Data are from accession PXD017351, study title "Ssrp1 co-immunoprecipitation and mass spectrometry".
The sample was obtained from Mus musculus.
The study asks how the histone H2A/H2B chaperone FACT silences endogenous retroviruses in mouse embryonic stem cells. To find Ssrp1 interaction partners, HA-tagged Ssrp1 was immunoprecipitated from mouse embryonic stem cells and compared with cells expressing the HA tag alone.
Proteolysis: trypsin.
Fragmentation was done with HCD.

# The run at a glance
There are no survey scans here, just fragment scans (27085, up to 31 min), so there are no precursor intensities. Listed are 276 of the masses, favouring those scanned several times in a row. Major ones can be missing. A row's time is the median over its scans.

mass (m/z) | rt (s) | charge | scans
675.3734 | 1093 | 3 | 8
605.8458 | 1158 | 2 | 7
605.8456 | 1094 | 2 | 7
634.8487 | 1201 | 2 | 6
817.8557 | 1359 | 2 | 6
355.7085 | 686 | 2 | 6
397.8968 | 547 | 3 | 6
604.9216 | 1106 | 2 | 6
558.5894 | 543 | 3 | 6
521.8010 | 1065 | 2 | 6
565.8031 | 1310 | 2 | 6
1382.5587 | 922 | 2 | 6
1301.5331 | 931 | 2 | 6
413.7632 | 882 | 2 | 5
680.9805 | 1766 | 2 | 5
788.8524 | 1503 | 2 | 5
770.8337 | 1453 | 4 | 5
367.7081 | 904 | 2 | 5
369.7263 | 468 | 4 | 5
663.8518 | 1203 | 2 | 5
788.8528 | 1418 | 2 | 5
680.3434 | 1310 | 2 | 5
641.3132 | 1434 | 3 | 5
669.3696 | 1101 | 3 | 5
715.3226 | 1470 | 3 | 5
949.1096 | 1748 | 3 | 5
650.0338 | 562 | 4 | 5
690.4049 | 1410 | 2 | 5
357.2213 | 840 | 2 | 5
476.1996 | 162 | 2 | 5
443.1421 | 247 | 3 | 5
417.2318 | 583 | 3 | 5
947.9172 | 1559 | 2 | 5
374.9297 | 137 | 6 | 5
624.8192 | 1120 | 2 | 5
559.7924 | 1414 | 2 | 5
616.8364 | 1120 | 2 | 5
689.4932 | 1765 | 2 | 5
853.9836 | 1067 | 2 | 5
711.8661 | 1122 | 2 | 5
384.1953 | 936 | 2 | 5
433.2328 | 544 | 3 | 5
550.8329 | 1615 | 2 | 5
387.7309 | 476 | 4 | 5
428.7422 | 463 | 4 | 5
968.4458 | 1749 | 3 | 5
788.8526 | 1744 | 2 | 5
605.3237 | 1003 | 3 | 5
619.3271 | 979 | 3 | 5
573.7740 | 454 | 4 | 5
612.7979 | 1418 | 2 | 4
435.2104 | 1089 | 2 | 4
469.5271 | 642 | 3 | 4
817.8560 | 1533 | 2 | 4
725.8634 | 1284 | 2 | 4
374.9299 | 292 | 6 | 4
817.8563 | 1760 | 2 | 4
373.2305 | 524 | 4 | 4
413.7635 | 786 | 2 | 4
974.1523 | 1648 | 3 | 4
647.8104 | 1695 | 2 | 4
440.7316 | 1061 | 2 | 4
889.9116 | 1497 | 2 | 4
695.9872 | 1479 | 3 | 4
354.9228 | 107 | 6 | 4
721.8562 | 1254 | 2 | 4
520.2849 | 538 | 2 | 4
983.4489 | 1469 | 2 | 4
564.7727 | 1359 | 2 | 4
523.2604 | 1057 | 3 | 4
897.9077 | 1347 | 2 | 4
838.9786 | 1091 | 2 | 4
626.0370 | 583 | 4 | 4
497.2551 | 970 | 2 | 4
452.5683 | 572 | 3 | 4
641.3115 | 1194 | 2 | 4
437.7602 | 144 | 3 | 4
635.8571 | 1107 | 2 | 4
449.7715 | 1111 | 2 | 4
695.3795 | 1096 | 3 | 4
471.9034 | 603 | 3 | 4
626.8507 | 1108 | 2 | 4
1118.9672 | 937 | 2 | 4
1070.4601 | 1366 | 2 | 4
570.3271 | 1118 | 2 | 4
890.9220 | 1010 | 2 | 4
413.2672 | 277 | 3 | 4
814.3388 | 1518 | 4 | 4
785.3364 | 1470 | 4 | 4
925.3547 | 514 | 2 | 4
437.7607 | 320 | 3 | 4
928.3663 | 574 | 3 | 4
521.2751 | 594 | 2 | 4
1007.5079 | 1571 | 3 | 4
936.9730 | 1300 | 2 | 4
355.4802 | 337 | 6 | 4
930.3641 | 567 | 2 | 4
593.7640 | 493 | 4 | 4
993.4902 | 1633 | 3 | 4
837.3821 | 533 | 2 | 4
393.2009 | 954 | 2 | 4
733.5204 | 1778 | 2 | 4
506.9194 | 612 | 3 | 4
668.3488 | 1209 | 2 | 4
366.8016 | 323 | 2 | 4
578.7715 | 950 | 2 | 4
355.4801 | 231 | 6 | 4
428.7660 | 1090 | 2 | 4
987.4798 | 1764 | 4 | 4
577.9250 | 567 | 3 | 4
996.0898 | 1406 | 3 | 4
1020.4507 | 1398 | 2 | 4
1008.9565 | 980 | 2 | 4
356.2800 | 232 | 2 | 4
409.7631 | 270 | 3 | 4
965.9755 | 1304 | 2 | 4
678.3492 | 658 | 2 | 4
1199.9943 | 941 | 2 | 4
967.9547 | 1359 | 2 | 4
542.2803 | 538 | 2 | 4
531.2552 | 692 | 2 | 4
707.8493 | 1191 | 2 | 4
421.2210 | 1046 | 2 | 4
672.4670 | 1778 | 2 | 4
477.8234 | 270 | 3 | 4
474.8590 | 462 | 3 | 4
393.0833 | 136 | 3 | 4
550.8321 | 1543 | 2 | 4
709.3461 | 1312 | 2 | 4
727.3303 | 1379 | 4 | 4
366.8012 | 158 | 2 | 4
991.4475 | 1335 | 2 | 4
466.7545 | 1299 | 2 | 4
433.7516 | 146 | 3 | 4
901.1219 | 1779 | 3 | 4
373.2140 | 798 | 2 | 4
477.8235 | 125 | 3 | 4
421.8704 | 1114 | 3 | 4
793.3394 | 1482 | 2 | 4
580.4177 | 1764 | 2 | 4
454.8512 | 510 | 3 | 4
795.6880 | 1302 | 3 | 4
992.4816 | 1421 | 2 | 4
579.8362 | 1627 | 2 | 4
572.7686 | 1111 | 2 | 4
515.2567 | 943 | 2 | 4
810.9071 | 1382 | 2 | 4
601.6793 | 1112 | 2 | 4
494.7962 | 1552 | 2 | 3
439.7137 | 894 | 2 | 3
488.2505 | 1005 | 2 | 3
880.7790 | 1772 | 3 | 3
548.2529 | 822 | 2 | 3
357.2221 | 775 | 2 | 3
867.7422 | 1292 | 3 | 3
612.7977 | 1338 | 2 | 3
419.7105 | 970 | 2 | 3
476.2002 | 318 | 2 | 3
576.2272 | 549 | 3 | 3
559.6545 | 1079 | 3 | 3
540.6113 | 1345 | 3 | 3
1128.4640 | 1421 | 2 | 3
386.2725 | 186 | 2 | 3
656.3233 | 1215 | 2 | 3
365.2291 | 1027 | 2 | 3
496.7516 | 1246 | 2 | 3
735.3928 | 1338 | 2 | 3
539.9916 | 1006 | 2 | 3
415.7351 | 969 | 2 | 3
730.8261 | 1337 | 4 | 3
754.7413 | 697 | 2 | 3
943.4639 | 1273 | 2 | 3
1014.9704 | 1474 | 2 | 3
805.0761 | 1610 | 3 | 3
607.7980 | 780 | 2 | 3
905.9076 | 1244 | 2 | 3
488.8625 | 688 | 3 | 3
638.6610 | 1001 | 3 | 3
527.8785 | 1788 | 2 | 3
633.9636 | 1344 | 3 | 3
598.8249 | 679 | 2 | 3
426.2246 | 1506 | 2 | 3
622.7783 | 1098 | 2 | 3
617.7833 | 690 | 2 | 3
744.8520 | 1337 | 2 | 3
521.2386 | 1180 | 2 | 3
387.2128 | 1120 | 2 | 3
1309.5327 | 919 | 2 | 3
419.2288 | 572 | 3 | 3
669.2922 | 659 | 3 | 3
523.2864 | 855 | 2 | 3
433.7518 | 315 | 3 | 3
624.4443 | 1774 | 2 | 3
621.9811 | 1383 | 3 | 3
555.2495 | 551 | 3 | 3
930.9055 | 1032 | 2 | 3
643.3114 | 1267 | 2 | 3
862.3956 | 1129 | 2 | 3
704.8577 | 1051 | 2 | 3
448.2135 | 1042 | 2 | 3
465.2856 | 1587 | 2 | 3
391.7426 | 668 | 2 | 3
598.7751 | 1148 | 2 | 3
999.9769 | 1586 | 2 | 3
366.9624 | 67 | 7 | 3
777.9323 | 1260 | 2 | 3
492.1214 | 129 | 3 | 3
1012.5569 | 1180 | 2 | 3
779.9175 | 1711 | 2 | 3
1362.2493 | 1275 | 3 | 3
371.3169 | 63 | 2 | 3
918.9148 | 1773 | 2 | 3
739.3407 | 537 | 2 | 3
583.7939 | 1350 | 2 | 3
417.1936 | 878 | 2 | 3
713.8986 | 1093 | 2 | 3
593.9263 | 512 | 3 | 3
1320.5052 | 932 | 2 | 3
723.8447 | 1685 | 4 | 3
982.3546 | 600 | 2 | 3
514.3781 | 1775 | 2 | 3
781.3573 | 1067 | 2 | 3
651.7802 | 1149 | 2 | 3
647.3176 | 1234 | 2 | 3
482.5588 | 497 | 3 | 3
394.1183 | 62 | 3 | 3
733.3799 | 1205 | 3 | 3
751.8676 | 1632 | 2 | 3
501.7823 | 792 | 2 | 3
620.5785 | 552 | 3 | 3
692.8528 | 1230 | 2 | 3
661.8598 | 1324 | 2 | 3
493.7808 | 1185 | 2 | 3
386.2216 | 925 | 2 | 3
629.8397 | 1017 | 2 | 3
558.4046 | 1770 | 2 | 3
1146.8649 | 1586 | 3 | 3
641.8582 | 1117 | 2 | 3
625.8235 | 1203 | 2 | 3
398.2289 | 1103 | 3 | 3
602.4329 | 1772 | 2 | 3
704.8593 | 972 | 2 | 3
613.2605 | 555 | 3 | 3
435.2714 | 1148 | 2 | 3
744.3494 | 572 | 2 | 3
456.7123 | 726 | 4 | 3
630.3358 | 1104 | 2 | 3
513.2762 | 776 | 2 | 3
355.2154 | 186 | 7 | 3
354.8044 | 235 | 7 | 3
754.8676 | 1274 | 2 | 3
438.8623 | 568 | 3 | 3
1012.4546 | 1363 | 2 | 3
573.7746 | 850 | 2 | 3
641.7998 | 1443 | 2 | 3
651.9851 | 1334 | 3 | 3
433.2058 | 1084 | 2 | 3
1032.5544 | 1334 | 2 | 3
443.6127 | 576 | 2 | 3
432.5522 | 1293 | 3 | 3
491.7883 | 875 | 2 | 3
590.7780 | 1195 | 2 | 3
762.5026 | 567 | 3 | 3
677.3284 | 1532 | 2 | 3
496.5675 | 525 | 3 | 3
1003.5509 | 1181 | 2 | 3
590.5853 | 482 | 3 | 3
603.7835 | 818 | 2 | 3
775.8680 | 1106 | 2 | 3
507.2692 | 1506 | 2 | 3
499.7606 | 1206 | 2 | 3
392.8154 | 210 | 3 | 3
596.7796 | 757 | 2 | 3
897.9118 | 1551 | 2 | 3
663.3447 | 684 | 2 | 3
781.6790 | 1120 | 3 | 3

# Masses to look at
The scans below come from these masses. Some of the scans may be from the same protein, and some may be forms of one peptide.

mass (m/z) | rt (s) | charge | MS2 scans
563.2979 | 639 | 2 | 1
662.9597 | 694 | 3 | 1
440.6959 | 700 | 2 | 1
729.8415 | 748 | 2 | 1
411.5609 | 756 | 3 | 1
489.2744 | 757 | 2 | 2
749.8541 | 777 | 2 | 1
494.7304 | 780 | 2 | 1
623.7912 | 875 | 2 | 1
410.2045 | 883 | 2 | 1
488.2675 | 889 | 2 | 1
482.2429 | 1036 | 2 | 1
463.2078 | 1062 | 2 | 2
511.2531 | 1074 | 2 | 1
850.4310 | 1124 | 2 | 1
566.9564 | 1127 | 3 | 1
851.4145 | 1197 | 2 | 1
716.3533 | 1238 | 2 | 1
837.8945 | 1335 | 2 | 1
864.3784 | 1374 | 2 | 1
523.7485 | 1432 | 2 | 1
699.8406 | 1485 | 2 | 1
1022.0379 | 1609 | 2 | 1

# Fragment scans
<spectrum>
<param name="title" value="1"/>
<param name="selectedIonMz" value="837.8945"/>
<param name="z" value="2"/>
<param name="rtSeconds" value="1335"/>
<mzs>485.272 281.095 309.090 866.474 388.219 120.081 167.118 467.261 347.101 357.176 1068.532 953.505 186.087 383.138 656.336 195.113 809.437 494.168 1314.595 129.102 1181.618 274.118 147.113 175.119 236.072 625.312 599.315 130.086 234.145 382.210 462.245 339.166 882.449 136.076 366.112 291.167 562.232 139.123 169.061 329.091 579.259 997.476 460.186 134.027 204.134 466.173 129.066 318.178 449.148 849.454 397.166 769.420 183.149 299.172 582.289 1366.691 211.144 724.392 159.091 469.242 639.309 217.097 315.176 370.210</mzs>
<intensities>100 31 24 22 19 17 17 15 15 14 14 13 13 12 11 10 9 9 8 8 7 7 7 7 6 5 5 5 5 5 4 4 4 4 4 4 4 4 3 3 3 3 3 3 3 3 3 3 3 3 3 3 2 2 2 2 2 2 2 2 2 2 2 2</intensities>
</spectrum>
Peak labels:
m/z 485.27: y5
m/z 281.10: a2
m/z 309.09: b2
m/z 866.47: y9
m/z 388.22: y4
m/z 120.08: imm F
m/z 167.12: internal-PP-CO
m/z 467.26: y5-H2O
m/z 347.10: internal-C[+58.0055]GQ
m/z 357.18: internal-QLD
m/z 1068.53: y11
m/z 953.51: y10
m/z 186.09: internal-GQ
m/z 656.34: y7
m/z 195.11: internal-PP
m/z 494.17: b4
m/z 129.10: y1-H2O
m/z 1181.62: y12
m/z 147.11: y1
m/z 599.32: y6
m/z 130.09: y1-NH3
m/z 234.15: y2
m/z 382.21: internal-PLGN
m/z 339.17: internal-PPGS
m/z 366.11: b3
m/z 291.17: y3
m/z 460.19: internal-C[+58.0055]GQL
m/z 466.17: a4
m/z 849.45: y9-NH3
m/z 769.42: y8
m/z 183.15: internal-PL-CO
m/z 299.17: internal-GQL
m/z 582.29: y6-NH3
m/z 1366.69: y14
m/z 211.14: internal-PL
m/z 639.31: y7-NH3
m/z 370.21: y4-H2O
Match: FC[+58.0055]GQLDSPLGNPPGSK - probable, 90%

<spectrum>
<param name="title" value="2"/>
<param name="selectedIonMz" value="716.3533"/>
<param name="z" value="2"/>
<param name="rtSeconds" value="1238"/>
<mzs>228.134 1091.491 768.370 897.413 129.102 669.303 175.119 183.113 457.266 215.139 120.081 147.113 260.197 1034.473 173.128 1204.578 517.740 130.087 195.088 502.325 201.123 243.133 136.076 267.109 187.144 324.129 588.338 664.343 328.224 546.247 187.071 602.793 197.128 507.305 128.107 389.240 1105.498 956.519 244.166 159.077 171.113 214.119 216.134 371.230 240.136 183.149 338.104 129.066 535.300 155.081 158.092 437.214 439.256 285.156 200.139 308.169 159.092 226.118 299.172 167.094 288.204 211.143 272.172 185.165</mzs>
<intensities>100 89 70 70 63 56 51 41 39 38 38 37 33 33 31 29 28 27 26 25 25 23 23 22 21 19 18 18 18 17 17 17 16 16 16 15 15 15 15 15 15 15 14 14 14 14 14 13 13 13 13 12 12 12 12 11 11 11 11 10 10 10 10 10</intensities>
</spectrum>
Peak labels:
m/z 228.13: b3
m/z 1091.49: y9
m/z 768.37: y6
m/z 897.41: y7
m/z 669.30: y5
m/z 175.12: y1
m/z 1034.47: y8
m/z 1204.58: y10
m/z 517.74: y8^2+
m/z 195.09: internal-GH
m/z 136.08: imm Y
m/z 267.11: internal-HE
m/z 324.13: internal-GHE
m/z 664.34: b7
m/z 546.25: y9^2+
m/z 602.79: y10^2+
m/z 507.31: a6
m/z 171.11: internal-AV
m/z 129.07: b2
m/z 535.30: b6
m/z 158.09: y1-NH3
m/z 437.21: internal-LGHE
m/z 200.14: a3
m/z 308.17: internal-LGH
m/z 167.09: internal-GH-CO
m/z 288.20: y2
Match: GAVLGHEVGYC[+58.0055]IR - probable, 90%

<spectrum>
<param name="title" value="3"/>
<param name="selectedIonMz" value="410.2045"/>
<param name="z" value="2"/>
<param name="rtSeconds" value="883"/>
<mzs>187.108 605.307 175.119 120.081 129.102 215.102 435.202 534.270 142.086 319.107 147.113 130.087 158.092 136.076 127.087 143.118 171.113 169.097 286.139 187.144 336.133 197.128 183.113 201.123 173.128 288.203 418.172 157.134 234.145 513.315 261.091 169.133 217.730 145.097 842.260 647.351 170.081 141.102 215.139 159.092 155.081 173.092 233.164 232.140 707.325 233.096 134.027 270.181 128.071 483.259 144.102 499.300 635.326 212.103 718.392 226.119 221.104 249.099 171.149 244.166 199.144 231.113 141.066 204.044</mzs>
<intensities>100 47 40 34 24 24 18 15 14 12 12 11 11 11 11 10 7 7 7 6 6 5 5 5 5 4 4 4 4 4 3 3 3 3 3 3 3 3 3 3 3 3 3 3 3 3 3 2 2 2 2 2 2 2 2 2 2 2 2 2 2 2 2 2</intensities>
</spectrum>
Peak labels:
m/z 187.11: a2
m/z 605.31: y5
m/z 175.12: y1
m/z 215.10: b2
m/z 435.20: y3
m/z 534.27: y4
m/z 319.11: y2-NH3
m/z 158.09: y1-NH3
m/z 143.12: internal-VA-CO
m/z 171.11: internal-VA
m/z 286.14: b3
m/z 336.13: y2
m/z 418.17: y3-NH3
m/z 261.09: internal-VC[+58.0055]
m/z 233.10: internal-VC[+58.0055]-CO
m/z 270.18: internal-VAV
m/z 171.15: internal-VV-CO
m/z 199.14: internal-VV
Match: DVAVVC[+58.0055]R - probable, 90%

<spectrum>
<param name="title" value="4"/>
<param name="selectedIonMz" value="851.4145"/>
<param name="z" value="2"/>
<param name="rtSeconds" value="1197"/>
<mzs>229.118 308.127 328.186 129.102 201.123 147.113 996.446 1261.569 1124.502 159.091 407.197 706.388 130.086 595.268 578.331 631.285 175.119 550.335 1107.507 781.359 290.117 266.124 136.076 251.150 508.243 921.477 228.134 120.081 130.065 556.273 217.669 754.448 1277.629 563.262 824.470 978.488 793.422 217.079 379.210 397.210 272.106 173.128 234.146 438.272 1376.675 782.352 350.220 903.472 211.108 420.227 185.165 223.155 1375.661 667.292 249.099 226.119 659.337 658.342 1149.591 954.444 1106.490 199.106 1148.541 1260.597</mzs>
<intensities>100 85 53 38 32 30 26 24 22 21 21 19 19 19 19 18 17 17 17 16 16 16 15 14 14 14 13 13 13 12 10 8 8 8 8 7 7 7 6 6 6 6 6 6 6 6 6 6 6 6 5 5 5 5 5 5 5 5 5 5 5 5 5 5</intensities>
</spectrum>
Peak labels:
m/z 229.12: b2
m/z 308.13: y2
m/z 328.19: b3
m/z 129.10: y1-H2O
m/z 201.12: a2
m/z 147.11: y1
m/z 996.45: y8
m/z 1261.57: y10
m/z 1124.50: y9
m/z 159.09: imm W
m/z 407.20: y3
m/z 706.39: b6
m/z 130.09: y1-NH3
m/z 578.33: b5
m/z 631.29: y10^2+
m/z 550.34: a5
m/z 781.36: y6
m/z 290.12: y2-H2O
m/z 266.12: internal-HQ
m/z 251.15: internal-LH
m/z 508.24: y4
m/z 921.48: b8
m/z 1277.63: b11-H2O
m/z 793.42: b7
m/z 379.21: internal-LHQ
m/z 397.21: b7^2+
m/z 350.22: internal-VLH
m/z 903.47: b8-H2O
m/z 211.11: b2-H2O
m/z 223.16: internal-LH-CO
m/z 1106.49: y9-H2O
Match: VEVLHQSQWSTVC[+58.0055]K - probable, 90%

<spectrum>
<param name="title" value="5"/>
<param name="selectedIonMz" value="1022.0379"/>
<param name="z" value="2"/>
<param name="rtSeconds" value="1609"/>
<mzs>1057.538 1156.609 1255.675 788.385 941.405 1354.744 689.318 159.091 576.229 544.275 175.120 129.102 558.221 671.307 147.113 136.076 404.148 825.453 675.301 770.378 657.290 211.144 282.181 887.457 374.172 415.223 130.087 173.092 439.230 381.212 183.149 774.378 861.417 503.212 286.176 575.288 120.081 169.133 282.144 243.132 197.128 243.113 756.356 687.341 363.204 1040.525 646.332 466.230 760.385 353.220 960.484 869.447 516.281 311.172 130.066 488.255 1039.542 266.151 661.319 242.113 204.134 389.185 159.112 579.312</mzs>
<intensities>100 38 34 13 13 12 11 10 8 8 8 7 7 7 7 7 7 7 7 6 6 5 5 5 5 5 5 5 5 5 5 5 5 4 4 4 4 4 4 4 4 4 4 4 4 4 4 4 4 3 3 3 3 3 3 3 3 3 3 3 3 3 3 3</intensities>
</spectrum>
Peak labels:
m/z 1057.54: y10
m/z 1156.61: y11
m/z 1255.68: y12
m/z 788.39: b7
m/z 1354.74: y13
m/z 689.32: b6
m/z 576.23: b5
m/z 175.12: y1
m/z 558.22: b5-H2O
m/z 671.31: b6-H2O
m/z 404.15: internal-IEC[+58.0055]
m/z 770.38: b7-H2O
m/z 887.46: b8
m/z 374.17: internal-C[+58.0055]LV
m/z 415.22: b4
m/z 173.09: b2
m/z 774.38: y7
m/z 861.42: y8
m/z 286.18: b3
m/z 575.29: y5
m/z 169.13: internal-VP-CO
m/z 243.13: internal-IE
m/z 197.13: internal-VP
m/z 1040.53: y10-NH3
m/z 646.33: y6
m/z 960.48: y9
m/z 869.45: b8-H2O
m/z 488.26: y4
m/z 661.32: a6
Match: TAIEC[+58.0055]LVVVPVSQASANQR - probable, 90%

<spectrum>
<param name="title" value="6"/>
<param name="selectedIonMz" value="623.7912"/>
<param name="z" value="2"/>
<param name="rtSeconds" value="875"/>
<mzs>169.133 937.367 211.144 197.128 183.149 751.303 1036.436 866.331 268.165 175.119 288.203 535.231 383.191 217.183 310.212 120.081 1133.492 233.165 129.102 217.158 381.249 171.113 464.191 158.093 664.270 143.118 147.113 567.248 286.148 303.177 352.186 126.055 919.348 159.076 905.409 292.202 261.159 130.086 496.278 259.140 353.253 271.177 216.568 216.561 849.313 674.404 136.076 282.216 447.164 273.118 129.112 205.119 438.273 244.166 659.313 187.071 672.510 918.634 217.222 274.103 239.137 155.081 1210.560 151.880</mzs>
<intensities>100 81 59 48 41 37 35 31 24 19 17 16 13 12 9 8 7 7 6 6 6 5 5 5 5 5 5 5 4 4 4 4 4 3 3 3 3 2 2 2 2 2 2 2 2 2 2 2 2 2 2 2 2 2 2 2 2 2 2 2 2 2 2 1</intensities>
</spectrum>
Peak labels:
m/z 169.13: internal-PV-CO
m/z 937.37: y8
m/z 211.14: b2
m/z 197.13: internal-PV
m/z 183.15: a2
m/z 751.30: y6
m/z 1036.44: y9
m/z 866.33: y7
m/z 268.17: internal-PVA
m/z 175.12: y1
m/z 535.23: y4
m/z 383.19: internal-PVAD
m/z 310.21: b3
m/z 1133.49: y10
m/z 381.25: b4
m/z 171.11: internal-VA
m/z 464.19: y3
m/z 158.09: y1-NH3
m/z 664.27: y5
m/z 143.12: internal-VA-CO
m/z 567.25: y10^2+
m/z 286.15: y2-NH3
m/z 303.18: y2
m/z 919.35: y8-H2O
m/z 159.08: internal-AD-CO
m/z 292.20: b3-H2O
m/z 496.28: b5
m/z 353.25: a4
m/z 282.22: a3
m/z 447.16: y3-NH3
m/z 129.11: imm R
m/z 187.07: internal-AD
m/z 274.10: internal-ADS
Match: LPVADSEAC[+58.0055]QR - probable, 90%

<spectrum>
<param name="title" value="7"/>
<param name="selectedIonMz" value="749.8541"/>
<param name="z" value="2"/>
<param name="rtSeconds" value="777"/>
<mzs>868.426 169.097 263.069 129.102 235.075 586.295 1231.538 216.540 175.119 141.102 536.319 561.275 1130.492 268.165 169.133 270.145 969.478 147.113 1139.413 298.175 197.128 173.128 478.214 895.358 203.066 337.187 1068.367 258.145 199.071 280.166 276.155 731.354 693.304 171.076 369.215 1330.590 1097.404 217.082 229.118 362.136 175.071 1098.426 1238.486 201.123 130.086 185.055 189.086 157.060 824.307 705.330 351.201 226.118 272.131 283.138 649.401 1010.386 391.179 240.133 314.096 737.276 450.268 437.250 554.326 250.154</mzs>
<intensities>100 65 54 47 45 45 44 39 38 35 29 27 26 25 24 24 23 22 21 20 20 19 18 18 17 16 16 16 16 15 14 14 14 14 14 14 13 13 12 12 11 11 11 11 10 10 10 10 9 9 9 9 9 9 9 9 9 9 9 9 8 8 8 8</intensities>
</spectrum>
Peak labels:
m/z 868.43: y8
m/z 169.10: b2
m/z 586.30: y5
m/z 1231.54: y11
m/z 175.12: y1
m/z 141.10: a2
m/z 1130.49: y10
m/z 268.17: b3
m/z 969.48: y9
m/z 298.18: internal-PVT
m/z 280.17: internal-PVT-H2O
m/z 369.22: b4
m/z 1330.59: y12
m/z 362.14: internal-VTC[+58.0055]
m/z 705.33: y13-H2O^2+
m/z 351.20: b4-H2O
m/z 283.14: internal-PGQ
m/z 250.15: b3-H2O
Match: APVTC[+58.0055]TPGQPGQER - probable, 90%

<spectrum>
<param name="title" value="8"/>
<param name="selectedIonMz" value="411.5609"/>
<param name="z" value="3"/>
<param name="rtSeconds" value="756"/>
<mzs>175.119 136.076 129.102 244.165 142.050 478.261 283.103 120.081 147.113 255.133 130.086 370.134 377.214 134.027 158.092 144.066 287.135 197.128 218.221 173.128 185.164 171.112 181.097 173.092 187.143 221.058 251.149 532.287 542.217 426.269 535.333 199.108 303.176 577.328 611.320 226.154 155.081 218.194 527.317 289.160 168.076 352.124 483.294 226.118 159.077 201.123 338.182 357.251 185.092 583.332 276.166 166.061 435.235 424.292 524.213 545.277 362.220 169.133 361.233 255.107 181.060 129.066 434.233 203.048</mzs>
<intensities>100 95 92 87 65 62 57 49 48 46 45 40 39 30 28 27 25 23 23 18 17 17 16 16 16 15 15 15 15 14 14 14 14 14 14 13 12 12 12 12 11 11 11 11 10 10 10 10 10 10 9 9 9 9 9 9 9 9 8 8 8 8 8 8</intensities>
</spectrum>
Peak labels:
m/z 175.12: y1
m/z 136.08: imm Y
m/z 478.26: y4
m/z 377.21: y3
m/z 158.09: y1-NH3
m/z 577.33: y5
m/z 276.17: y2
m/z 362.22: b3-NH3
m/z 361.23: b3-H2O
Match: KLHYNVTTTR - probable, 90%

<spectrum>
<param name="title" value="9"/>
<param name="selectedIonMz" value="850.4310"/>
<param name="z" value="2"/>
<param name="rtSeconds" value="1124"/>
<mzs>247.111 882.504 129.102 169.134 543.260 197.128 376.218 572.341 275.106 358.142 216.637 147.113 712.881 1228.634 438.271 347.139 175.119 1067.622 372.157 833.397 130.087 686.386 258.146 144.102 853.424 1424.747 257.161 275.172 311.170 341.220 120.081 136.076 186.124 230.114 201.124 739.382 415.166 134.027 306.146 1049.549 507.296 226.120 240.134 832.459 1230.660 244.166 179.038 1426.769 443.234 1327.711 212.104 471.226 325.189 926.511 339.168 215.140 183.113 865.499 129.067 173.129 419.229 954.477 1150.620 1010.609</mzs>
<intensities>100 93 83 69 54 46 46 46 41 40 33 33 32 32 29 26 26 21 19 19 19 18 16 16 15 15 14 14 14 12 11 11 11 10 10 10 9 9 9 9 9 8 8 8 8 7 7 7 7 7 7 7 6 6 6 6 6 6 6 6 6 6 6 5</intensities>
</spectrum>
Peak labels:
m/z 247.11: a2
m/z 882.50: y8
m/z 129.10: y1-H2O
m/z 169.13: internal-PV-CO
m/z 543.26: internal-PVC[+58.0055]GK
m/z 197.13: internal-PV
m/z 376.22: y3
m/z 572.34: y5
m/z 275.11: b2
m/z 358.14: internal-PVC[+58.0055]
m/z 147.11: y1
m/z 712.88: y13^2+
m/z 1228.63: y11
m/z 347.14: internal-C[+58.0055]GK
m/z 1067.62: y10
m/z 372.16: b3
m/z 130.09: y1-NH3
m/z 686.39: y6
m/z 258.15: y2-NH3
m/z 1424.75: y13
m/z 257.16: y2-H2O
m/z 275.17: y2
m/z 311.17: internal-PVN
m/z 186.12: internal-GK
m/z 230.11: internal-TQ
m/z 201.12: internal-VT
m/z 415.17: internal-PVC[+58.0055]G
m/z 134.03: a1
m/z 507.30: internal-PVNPV
m/z 443.23: a4
m/z 1327.71: y12
m/z 212.10: internal-NP
m/z 471.23: b4
m/z 183.11: internal-VT-H2O
m/z 173.13: internal-VT-CO
m/z 1010.61: y9
Match: C[+58.0055]LPVC[+58.0055]GKPVNPVTQK selected as M+1 - probable, 90%

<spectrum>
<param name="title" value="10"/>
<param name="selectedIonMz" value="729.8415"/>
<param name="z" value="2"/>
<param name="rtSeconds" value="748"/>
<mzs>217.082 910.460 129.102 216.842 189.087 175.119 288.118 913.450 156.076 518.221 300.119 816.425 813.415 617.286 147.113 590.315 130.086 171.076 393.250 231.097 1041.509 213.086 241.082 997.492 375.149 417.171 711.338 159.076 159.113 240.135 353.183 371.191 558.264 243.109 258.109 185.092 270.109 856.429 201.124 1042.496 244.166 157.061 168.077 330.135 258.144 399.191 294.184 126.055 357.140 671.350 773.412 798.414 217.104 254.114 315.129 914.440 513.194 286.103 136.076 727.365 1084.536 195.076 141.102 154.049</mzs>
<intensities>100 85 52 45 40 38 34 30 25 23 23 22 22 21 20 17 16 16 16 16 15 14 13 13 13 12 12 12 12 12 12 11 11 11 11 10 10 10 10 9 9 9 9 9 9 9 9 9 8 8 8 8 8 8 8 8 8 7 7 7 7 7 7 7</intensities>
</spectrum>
Peak labels:
m/z 217.08: b2
m/z 910.46: y9
m/z 189.09: a2
m/z 288.12: b3
m/z 156.08: y1
m/z 518.22: y5
m/z 813.42: y8
m/z 617.29: y6
m/z 393.25: internal-PPVV
m/z 997.49: y10
m/z 375.15: b4
m/z 417.17: y4
m/z 159.08: internal-AS
m/z 243.11: y2
m/z 185.09: internal-SP
m/z 270.11: b3-H2O
m/z 201.12: internal-VT
m/z 1042.50: b11
m/z 330.14: y3
m/z 357.14: b4-H2O
m/z 1084.54: y11
Match: SEASSSPPVVTSSSH - confident, 99%

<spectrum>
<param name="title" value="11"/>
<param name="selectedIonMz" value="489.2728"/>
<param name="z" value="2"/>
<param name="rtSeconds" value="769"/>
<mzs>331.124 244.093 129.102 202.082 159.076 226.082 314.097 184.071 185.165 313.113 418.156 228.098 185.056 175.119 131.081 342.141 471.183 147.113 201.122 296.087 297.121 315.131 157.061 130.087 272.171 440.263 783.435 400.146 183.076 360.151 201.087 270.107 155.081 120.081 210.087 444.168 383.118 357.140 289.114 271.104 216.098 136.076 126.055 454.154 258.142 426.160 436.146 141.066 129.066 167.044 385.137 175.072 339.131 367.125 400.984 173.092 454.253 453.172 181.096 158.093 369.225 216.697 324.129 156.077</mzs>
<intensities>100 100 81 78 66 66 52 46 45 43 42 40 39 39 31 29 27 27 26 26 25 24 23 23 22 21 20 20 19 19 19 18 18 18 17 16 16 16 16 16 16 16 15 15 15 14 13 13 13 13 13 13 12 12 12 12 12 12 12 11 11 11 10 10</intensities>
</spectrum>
Peak labels:
m/z 129.10: y1-H2O
m/z 147.11: y1
m/z 130.09: y1-NH3
m/z 120.08: imm F
m/z 258.14: y2-NH3
Match: KNVDFVQK - possible, 45%

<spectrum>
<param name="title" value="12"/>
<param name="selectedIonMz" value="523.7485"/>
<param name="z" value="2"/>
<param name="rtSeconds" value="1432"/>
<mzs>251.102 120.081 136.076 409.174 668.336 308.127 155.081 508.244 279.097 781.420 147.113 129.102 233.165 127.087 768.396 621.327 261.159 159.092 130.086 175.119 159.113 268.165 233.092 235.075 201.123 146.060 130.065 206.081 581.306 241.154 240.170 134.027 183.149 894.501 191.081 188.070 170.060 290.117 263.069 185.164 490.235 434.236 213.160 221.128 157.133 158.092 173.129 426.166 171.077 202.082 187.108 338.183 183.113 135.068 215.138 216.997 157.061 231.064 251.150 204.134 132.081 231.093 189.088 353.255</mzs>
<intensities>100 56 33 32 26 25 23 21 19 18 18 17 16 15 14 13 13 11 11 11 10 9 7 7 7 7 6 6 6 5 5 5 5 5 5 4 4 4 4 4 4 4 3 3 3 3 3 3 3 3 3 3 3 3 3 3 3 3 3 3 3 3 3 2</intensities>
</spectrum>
Peak labels:
m/z 251.10: a2
m/z 120.08: imm F
m/z 136.08: imm Y
m/z 409.17: y3
m/z 308.13: y2
m/z 508.24: y4
m/z 279.10: b2
m/z 147.11: y1
m/z 129.10: y1-H2O
m/z 233.17: internal-FI-CO
m/z 768.40: y6
m/z 621.33: y5
m/z 261.16: internal-FI
m/z 130.09: y1-NH3
m/z 235.08: internal-TC[+58.0055]-CO
m/z 201.12: internal-VT
m/z 290.12: y2-H2O
m/z 263.07: internal-TC[+58.0055]
m/z 185.16: internal-IV-CO
m/z 490.24: y4-H2O
m/z 213.16: internal-IV
m/z 173.13: internal-VT-CO
m/z 426.17: b3
m/z 183.11: internal-VT-H2O
Match: DYFIVTC[+58.0055]K - probable, 90%

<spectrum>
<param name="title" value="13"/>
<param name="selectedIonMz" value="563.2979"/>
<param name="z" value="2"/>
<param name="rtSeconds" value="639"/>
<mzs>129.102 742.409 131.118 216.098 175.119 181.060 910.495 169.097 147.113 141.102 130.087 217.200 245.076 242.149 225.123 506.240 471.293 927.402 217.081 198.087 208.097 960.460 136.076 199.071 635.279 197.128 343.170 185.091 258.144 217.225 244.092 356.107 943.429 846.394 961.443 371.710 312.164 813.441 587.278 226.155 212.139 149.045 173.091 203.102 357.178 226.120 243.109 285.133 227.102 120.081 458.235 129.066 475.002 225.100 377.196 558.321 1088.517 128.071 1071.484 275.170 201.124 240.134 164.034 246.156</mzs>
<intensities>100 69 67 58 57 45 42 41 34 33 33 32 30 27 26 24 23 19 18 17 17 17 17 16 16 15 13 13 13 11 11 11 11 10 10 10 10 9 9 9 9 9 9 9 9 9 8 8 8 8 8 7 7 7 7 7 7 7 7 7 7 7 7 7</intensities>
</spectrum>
Peak labels:
m/z 129.10: y1-H2O
m/z 742.41: y7
m/z 216.10: b2
m/z 910.50: y9
m/z 147.11: y1
m/z 130.09: y1-NH3
m/z 471.29: y4
m/z 198.09: b2-H2O
m/z 199.07: b2-NH3
m/z 258.14: y2-NH3
m/z 371.71: y7^2+
m/z 813.44: y8
m/z 558.32: y5
m/z 275.17: y2
Match: SQPAPSSPVQK - confident, 99%

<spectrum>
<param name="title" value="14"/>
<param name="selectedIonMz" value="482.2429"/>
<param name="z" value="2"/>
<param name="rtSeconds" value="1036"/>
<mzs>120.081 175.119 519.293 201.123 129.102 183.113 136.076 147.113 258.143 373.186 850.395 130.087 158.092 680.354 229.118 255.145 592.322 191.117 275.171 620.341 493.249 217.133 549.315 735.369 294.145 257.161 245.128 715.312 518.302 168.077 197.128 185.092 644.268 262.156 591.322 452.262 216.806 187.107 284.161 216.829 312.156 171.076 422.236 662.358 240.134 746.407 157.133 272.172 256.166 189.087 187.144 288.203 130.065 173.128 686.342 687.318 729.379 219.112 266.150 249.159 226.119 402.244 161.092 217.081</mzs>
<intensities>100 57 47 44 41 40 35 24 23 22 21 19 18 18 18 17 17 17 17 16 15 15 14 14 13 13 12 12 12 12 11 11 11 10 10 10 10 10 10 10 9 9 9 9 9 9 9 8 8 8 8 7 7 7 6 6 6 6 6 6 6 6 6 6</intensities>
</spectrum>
Peak labels:
m/z 120.08: imm F
m/z 519.29: y4
m/z 201.12: a2
m/z 129.10: y1-H2O
m/z 147.11: y1
m/z 258.14: y2-NH3
m/z 373.19: internal-PFQ
m/z 850.40: y7
m/z 130.09: y1-NH3
m/z 229.12: b2
m/z 275.17: y2
m/z 620.34: y5
m/z 735.37: y6
m/z 257.16: y2-H2O
m/z 422.24: y3
Match: LDDTPFQK - confident, 99%

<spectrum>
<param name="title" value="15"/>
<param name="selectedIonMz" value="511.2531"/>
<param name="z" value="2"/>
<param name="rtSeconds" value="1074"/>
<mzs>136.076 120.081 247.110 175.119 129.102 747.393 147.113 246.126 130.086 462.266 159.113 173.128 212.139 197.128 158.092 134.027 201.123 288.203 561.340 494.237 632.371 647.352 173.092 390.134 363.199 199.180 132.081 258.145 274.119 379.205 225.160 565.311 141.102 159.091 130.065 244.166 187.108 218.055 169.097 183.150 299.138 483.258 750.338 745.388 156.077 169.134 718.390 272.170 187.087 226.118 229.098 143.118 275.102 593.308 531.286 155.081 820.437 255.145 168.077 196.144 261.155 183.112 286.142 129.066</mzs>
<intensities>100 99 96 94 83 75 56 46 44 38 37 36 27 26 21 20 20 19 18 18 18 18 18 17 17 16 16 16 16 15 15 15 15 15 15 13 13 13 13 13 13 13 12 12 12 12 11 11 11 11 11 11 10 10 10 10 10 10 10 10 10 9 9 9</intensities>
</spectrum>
Peak labels:
m/z 247.11: a2
m/z 175.12: y1
m/z 747.39: y7
m/z 462.27: y4
m/z 158.09: y1-NH3
m/z 134.03: a1
m/z 561.34: y5
m/z 632.37: y6
m/z 390.13: b3
m/z 363.20: y3
m/z 272.17: y5-H2O^2+
m/z 275.10: b2
m/z 286.14: internal-DAV
Match: C[+58.0055]LDAVVSTR - probable, 90%

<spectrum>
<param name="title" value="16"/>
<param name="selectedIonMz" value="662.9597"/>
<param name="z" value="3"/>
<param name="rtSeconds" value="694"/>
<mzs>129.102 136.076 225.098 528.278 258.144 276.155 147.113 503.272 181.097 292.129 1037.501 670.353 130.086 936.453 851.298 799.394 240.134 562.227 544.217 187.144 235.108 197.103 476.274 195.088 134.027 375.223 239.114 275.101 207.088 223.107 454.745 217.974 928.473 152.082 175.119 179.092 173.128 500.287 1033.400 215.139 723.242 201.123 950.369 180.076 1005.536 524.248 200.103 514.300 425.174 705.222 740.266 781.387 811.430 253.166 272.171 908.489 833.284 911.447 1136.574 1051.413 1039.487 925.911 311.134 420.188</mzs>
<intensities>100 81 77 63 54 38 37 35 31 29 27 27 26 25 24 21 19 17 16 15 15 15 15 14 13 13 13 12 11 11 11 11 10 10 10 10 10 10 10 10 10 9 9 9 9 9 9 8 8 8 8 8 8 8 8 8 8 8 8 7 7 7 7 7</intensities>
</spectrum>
Peak labels:
m/z 129.10: y1-H2O
m/z 136.08: imm Y
m/z 225.10: b2
m/z 258.14: y2-H2O
m/z 276.16: y2
m/z 147.11: y1
m/z 1037.50: y9
m/z 670.35: y6
m/z 130.09: y1-NH3
m/z 936.45: y8
m/z 851.30: b7
m/z 799.39: y7
m/z 562.23: b5
m/z 544.22: b5-H2O
m/z 197.10: a2
m/z 476.27: y4
m/z 195.09: internal-GH
m/z 375.22: y3
m/z 239.11: internal-TH
m/z 207.09: b2-H2O
m/z 173.13: internal-VT-CO
m/z 1033.40: b9-H2O
m/z 723.24: b6
m/z 201.12: internal-VT
m/z 950.37: b8
m/z 425.17: internal-THEG
m/z 705.22: b6-H2O
m/z 781.39: y7-H2O
m/z 833.28: b7-H2O
m/z 1136.57: y10
m/z 1051.41: b9
Match: HSSYSC[+58.0055]QVTHEGHTVEK - probable, 90%

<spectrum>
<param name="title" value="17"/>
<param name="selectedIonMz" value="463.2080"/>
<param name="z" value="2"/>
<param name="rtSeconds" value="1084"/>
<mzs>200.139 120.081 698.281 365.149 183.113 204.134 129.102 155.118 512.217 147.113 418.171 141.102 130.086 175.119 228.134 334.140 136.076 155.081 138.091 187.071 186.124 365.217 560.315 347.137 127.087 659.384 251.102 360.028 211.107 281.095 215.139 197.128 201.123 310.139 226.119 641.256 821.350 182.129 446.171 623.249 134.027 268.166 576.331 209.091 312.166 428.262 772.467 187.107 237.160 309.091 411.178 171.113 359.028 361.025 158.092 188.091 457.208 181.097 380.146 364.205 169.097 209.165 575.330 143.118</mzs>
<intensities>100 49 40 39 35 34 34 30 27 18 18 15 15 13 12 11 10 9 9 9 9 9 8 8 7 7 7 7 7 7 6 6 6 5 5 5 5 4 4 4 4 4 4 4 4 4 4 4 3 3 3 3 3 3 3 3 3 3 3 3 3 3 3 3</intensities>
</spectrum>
Peak labels:
m/z 200.14: a2
m/z 120.08: imm F
m/z 698.28: y6
m/z 365.15: y3
m/z 204.13: y2
m/z 129.10: y1-H2O
m/z 512.22: y4
m/z 147.11: y1
m/z 130.09: y1-NH3
m/z 228.13: b2
m/z 334.14: internal-GEF
m/z 187.07: internal-GE
m/z 186.12: y2-H2O
m/z 347.14: y3-H2O
m/z 211.11: b2-NH3
m/z 281.10: internal-FC[+58.0055]-CO
m/z 641.26: y5
m/z 623.25: y5-H2O
m/z 187.11: y2-NH3
m/z 309.09: internal-FC[+58.0055]
m/z 171.11: internal-LG
m/z 143.12: internal-LG-CO
Match: NLGEFC[+58.0055]GK - probable, 90%
Further peaks fit a co-eluting peptide: GPLVNASLR (2+, m/z 463.78): b2 155.08, y1 175.12, b3 268.17, y5 560.32, y6 659.38, y7 772.47

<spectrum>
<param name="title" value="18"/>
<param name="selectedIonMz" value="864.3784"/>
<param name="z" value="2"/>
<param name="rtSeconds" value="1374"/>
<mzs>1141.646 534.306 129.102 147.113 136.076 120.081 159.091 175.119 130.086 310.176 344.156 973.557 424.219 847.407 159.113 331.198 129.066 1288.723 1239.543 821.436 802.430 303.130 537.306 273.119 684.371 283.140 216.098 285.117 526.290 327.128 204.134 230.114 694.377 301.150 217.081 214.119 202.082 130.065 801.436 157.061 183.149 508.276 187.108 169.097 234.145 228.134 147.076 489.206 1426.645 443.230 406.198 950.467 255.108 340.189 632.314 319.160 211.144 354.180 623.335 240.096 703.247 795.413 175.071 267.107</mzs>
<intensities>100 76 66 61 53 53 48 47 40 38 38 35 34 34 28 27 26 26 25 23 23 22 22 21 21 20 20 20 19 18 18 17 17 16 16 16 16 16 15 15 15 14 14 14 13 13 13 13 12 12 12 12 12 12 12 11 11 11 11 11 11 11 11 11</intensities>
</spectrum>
Peak labels:
m/z 129.10: y1-H2O
m/z 147.11: y1
m/z 136.08: imm Y
m/z 120.08: imm F
m/z 159.09: imm W
m/z 130.09: y1-NH3
m/z 310.18: y2
m/z 424.22: y3
m/z 1239.54: y9
m/z 821.44: y6
m/z 303.13: b3
m/z 537.31: y4
m/z 684.37: y5
m/z 285.12: b3-H2O
m/z 157.06: b2-H2O
m/z 147.08: a2
m/z 489.21: b4
m/z 950.47: y7
m/z 175.07: b2
Match: SSQWC[+58.0055]QEHFLNYK - probable, 90%

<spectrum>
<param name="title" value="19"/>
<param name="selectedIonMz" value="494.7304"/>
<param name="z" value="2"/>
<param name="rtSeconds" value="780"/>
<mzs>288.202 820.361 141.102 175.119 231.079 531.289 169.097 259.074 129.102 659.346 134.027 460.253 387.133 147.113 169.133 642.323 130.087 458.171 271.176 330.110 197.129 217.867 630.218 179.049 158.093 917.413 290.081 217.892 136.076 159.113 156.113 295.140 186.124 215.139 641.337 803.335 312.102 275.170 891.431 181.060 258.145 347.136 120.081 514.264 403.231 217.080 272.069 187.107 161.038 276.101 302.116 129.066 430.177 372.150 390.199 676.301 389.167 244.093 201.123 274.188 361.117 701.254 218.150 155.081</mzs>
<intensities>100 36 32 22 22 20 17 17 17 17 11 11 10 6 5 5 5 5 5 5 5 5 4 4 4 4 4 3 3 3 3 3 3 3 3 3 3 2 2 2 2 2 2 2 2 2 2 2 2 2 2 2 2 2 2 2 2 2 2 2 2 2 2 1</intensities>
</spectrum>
Peak labels:
m/z 288.20: y2
m/z 820.36: y7
m/z 141.10: a2
m/z 175.12: y1
m/z 231.08: internal-PC[+58.0055]-CO
m/z 531.29: y5
m/z 169.10: b2
m/z 259.07: internal-PC[+58.0055]
m/z 659.35: y6
m/z 460.25: y4
m/z 387.13: internal-PC[+58.0055]Q
m/z 642.32: y6-NH3
m/z 458.17: b4
m/z 271.18: y2-NH3
m/z 330.11: b3
m/z 630.22: internal-PC[+58.0055]QAGD
m/z 158.09: y1-NH3
m/z 917.41: y8
m/z 290.08: internal-C[+58.0055]Q
m/z 641.34: y6-H2O
m/z 803.34: y7-NH3
m/z 312.10: b3-H2O
m/z 514.26: y5-NH3
m/z 403.23: y3
m/z 302.12: a3
m/z 129.07: internal-AG
m/z 430.18: a4
m/z 372.15: internal-QAGD
m/z 244.09: internal-AGD
m/z 361.12: internal-C[+58.0055]QA
m/z 701.25: b7
Match: APC[+58.0055]QAGDLR - probable, 90%

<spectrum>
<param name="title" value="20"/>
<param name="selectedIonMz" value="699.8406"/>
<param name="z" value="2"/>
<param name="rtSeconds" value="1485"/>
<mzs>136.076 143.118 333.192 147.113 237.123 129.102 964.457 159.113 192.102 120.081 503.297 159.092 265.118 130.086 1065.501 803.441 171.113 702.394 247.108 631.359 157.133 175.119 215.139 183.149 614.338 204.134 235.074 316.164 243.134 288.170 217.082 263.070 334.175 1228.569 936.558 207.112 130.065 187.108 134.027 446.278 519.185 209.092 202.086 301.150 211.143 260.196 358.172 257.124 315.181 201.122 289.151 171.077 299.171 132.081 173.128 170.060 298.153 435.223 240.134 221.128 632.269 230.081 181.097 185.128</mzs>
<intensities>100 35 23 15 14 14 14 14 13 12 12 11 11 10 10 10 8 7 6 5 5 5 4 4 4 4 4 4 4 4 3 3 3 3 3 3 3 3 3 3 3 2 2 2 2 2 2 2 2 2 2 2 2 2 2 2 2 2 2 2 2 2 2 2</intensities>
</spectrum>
Peak labels:
m/z 136.08: imm Y
m/z 143.12: a2
m/z 333.19: y2
m/z 147.11: y1
m/z 237.12: internal-YT-CO
m/z 129.10: y1-H2O
m/z 964.46: y8
m/z 503.30: y4
m/z 159.09: imm W
m/z 265.12: internal-YT
m/z 130.09: y1-NH3
m/z 1065.50: y9
m/z 803.44: y7
m/z 171.11: b2
m/z 702.39: y6
m/z 247.11: internal-YT-H2O
m/z 631.36: y5
m/z 235.07: internal-TC[+58.0055]-CO
m/z 316.16: b3-H2O
m/z 263.07: internal-TC[+58.0055]
m/z 334.18: b3
m/z 1228.57: y10
m/z 446.28: y3
m/z 301.15: internal-TAQ
m/z 358.17: internal-TAQG
m/z 257.12: internal-AQG
m/z 315.18: y2-H2O
m/z 299.17: internal-QGI
m/z 435.22: b4
Match: GIYTC[+58.0055]TAQGIWK - probable, 90%

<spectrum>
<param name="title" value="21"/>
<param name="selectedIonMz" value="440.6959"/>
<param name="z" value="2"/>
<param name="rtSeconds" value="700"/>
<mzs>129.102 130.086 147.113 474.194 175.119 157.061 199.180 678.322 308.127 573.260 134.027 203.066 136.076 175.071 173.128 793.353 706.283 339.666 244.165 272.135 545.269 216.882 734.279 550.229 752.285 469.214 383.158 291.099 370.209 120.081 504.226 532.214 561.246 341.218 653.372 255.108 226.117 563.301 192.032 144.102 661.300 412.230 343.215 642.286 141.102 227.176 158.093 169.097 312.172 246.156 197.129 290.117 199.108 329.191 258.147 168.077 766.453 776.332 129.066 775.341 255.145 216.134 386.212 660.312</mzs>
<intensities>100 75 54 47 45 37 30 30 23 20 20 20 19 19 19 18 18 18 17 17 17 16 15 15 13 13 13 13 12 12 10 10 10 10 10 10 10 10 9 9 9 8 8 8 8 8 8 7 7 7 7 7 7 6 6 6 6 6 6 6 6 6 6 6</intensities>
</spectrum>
Peak labels:
m/z 129.10: y1-H2O
m/z 130.09: y1-NH3
m/z 147.11: y1
m/z 308.13: y2
m/z 573.26: b5
m/z 793.35: y6
m/z 706.28: a6
m/z 545.27: a5
m/z 734.28: b6
m/z 550.23: y4
m/z 291.10: y2-NH3
m/z 290.12: y2-H2O
m/z 199.11: b2-NH3
m/z 776.33: y6-NH3
m/z 775.34: y6-H2O
m/z 216.13: b2
Match: SKDNQC[+58.0055]K - likely, 80%; alternatively SDQQM[+15.9949]QK - unlikely, 10%
Another sequence also explains some of the peaks.

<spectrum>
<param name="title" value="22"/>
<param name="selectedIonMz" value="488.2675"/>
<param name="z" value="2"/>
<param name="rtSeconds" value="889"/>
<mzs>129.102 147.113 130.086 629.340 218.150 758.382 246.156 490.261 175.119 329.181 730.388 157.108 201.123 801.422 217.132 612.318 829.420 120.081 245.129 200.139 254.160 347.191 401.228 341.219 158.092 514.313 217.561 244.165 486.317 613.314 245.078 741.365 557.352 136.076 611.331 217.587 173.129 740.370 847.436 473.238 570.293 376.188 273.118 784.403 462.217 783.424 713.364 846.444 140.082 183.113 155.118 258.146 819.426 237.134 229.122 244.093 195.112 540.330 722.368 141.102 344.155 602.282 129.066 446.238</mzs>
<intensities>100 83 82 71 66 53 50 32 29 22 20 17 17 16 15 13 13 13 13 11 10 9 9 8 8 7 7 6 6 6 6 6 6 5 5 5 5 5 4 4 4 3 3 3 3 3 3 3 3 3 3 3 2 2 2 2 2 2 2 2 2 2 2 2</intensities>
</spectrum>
Peak labels:
m/z 129.10: y1-H2O
m/z 147.11: y1
m/z 130.09: y1-NH3
m/z 629.34: b5
m/z 218.15: y2
m/z 758.38: b6
m/z 329.18: y3-H2O
m/z 730.39: a6
m/z 201.12: y2-NH3
m/z 801.42: a7
m/z 217.13: internal-PF-CO
m/z 612.32: b5-NH3
m/z 829.42: b7
m/z 120.08: imm F
m/z 245.13: internal-PF
m/z 200.14: y2-H2O
m/z 254.16: b2
m/z 347.19: y3
m/z 401.23: b3
m/z 514.31: b4
m/z 486.32: a4
m/z 245.08: internal-DE
m/z 611.33: b5-H2O
m/z 740.37: b6-H2O
m/z 473.24: internal-PFID
m/z 376.19: internal-FID
m/z 462.22: y4
m/z 819.43: y7
m/z 237.13: b2-NH3
m/z 722.37: y6
m/z 602.28: internal-PFIDE
Match: RPFIDEAK - confident, 99%

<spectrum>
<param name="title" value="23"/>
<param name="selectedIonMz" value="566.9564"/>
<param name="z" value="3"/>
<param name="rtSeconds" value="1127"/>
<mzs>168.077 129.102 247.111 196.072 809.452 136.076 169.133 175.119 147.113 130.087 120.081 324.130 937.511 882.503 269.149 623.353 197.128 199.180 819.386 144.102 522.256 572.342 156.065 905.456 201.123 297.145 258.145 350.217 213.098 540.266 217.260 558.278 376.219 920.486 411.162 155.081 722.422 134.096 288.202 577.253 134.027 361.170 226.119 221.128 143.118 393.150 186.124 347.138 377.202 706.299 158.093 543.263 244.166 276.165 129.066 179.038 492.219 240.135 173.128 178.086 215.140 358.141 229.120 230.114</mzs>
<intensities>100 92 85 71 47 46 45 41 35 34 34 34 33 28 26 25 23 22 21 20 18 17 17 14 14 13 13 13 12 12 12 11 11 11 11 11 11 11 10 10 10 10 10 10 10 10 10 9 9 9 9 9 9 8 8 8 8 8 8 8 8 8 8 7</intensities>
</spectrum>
Peak labels:
m/z 129.10: y1-H2O
m/z 247.11: a2
m/z 147.11: y1
m/z 130.09: y1-NH3
m/z 882.50: y8
m/z 572.34: y5
m/z 258.15: y2-NH3
m/z 376.22: y3
m/z 134.03: a1
Match: C[+58.0055]LPVC[+58.0055]GKPVNPVTQK - probable, 90%

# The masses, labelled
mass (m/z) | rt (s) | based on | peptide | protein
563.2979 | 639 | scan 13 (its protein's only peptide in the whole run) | SQPAPSSPVQK | Klf10 (rests on one peptide)
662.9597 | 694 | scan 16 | HSSYSC[+58.0055]QVTHEGHTVEK | Anti-human Langerin 2G3 lambda chain (G0YP42)
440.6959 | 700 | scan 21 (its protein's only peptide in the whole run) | SKDNQC[+58.0055]K (uncertain) | Zgrf1, if the peptide is right (rests on one peptide)
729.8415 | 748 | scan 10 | SEASSSPPVVTSSSH | Sox2
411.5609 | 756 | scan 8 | KLHYNVTTTR | Melk
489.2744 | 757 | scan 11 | KNVDFVQK (only a guess) | Melk, if the peptide is right
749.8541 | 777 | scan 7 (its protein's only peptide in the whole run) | APVTC[+58.0055]TPGQPGQER | Mtg2 (rests on one peptide)
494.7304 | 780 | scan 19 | APC[+58.0055]QAGDLR | Sox2
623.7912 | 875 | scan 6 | LPVADSEAC[+58.0055]QR | C1ra
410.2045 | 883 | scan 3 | DVAVVC[+58.0055]R | Cd5l
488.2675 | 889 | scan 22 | RPFIDEAK | Sox2 (or a close relative)
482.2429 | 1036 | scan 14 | LDDTPFQK | Tsr3
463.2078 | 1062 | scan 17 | NLGEFC[+58.0055]GK | C1ra (or a close relative)
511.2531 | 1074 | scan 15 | C[+58.0055]LDAVVSTR | Cand1
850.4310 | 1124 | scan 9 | C[+58.0055]LPVC[+58.0055]GKPVNPVTQK selected as M+1 | C1ra (or a close relative)
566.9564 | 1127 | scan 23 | C[+58.0055]LPVC[+58.0055]GKPVNPVTQK | C1ra (or a close relative)
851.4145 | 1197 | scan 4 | VEVLHQSQWSTVC[+58.0055]K | Cd5l
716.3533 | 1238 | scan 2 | GAVLGHEVGYC[+58.0055]IR | Dhx35
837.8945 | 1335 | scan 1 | FC[+58.0055]GQLDSPLGNPPGSK | C1ra (or a close relative)
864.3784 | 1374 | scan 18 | SSQWC[+58.0055]QEHFLNYK | Dhx35
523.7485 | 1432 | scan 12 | DYFIVTC[+58.0055]K | C1ra
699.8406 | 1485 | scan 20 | GIYTC[+58.0055]TAQGIWK | C1ra (or a close relative)
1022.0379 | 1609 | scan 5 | TAIEC[+58.0055]LVVVPVSQASANQR | Dhx35

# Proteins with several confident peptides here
- Scans 1, 6, 9, 12, 17, 20 and 23: 6 peptides of Complement C1r-A subcomponent (C1ra, Q8CG16). These scans cover residues 87-102, 262-269, 331-338, 424-435, 446-460 and 614-624 of its 707 residues. 4 of the peptides could also come from a close relative.
- Scans 2, 5 and 18: 3 peptides of Probable ATP-dependent RNA helicase DHX35 (Dhx35, A2ACQ1). These scans cover residues 125-137, 372-390 and 561-573 of its 703 residues.
- Scans 3 and 4: 2 peptides of CD5 antigen-like (Cd5l, Q9QWK4). These scans cover residues 60-66 and 154-167 of its 352 residues.
- Scans 10, 19 and 22: 3 peptides of Transcription factor SOX-2 (Sox2, P48432). These scans cover residues 90-97, 248-262 and 265-273 of its 319 residues. 1 of the peptides could also come from a close relative.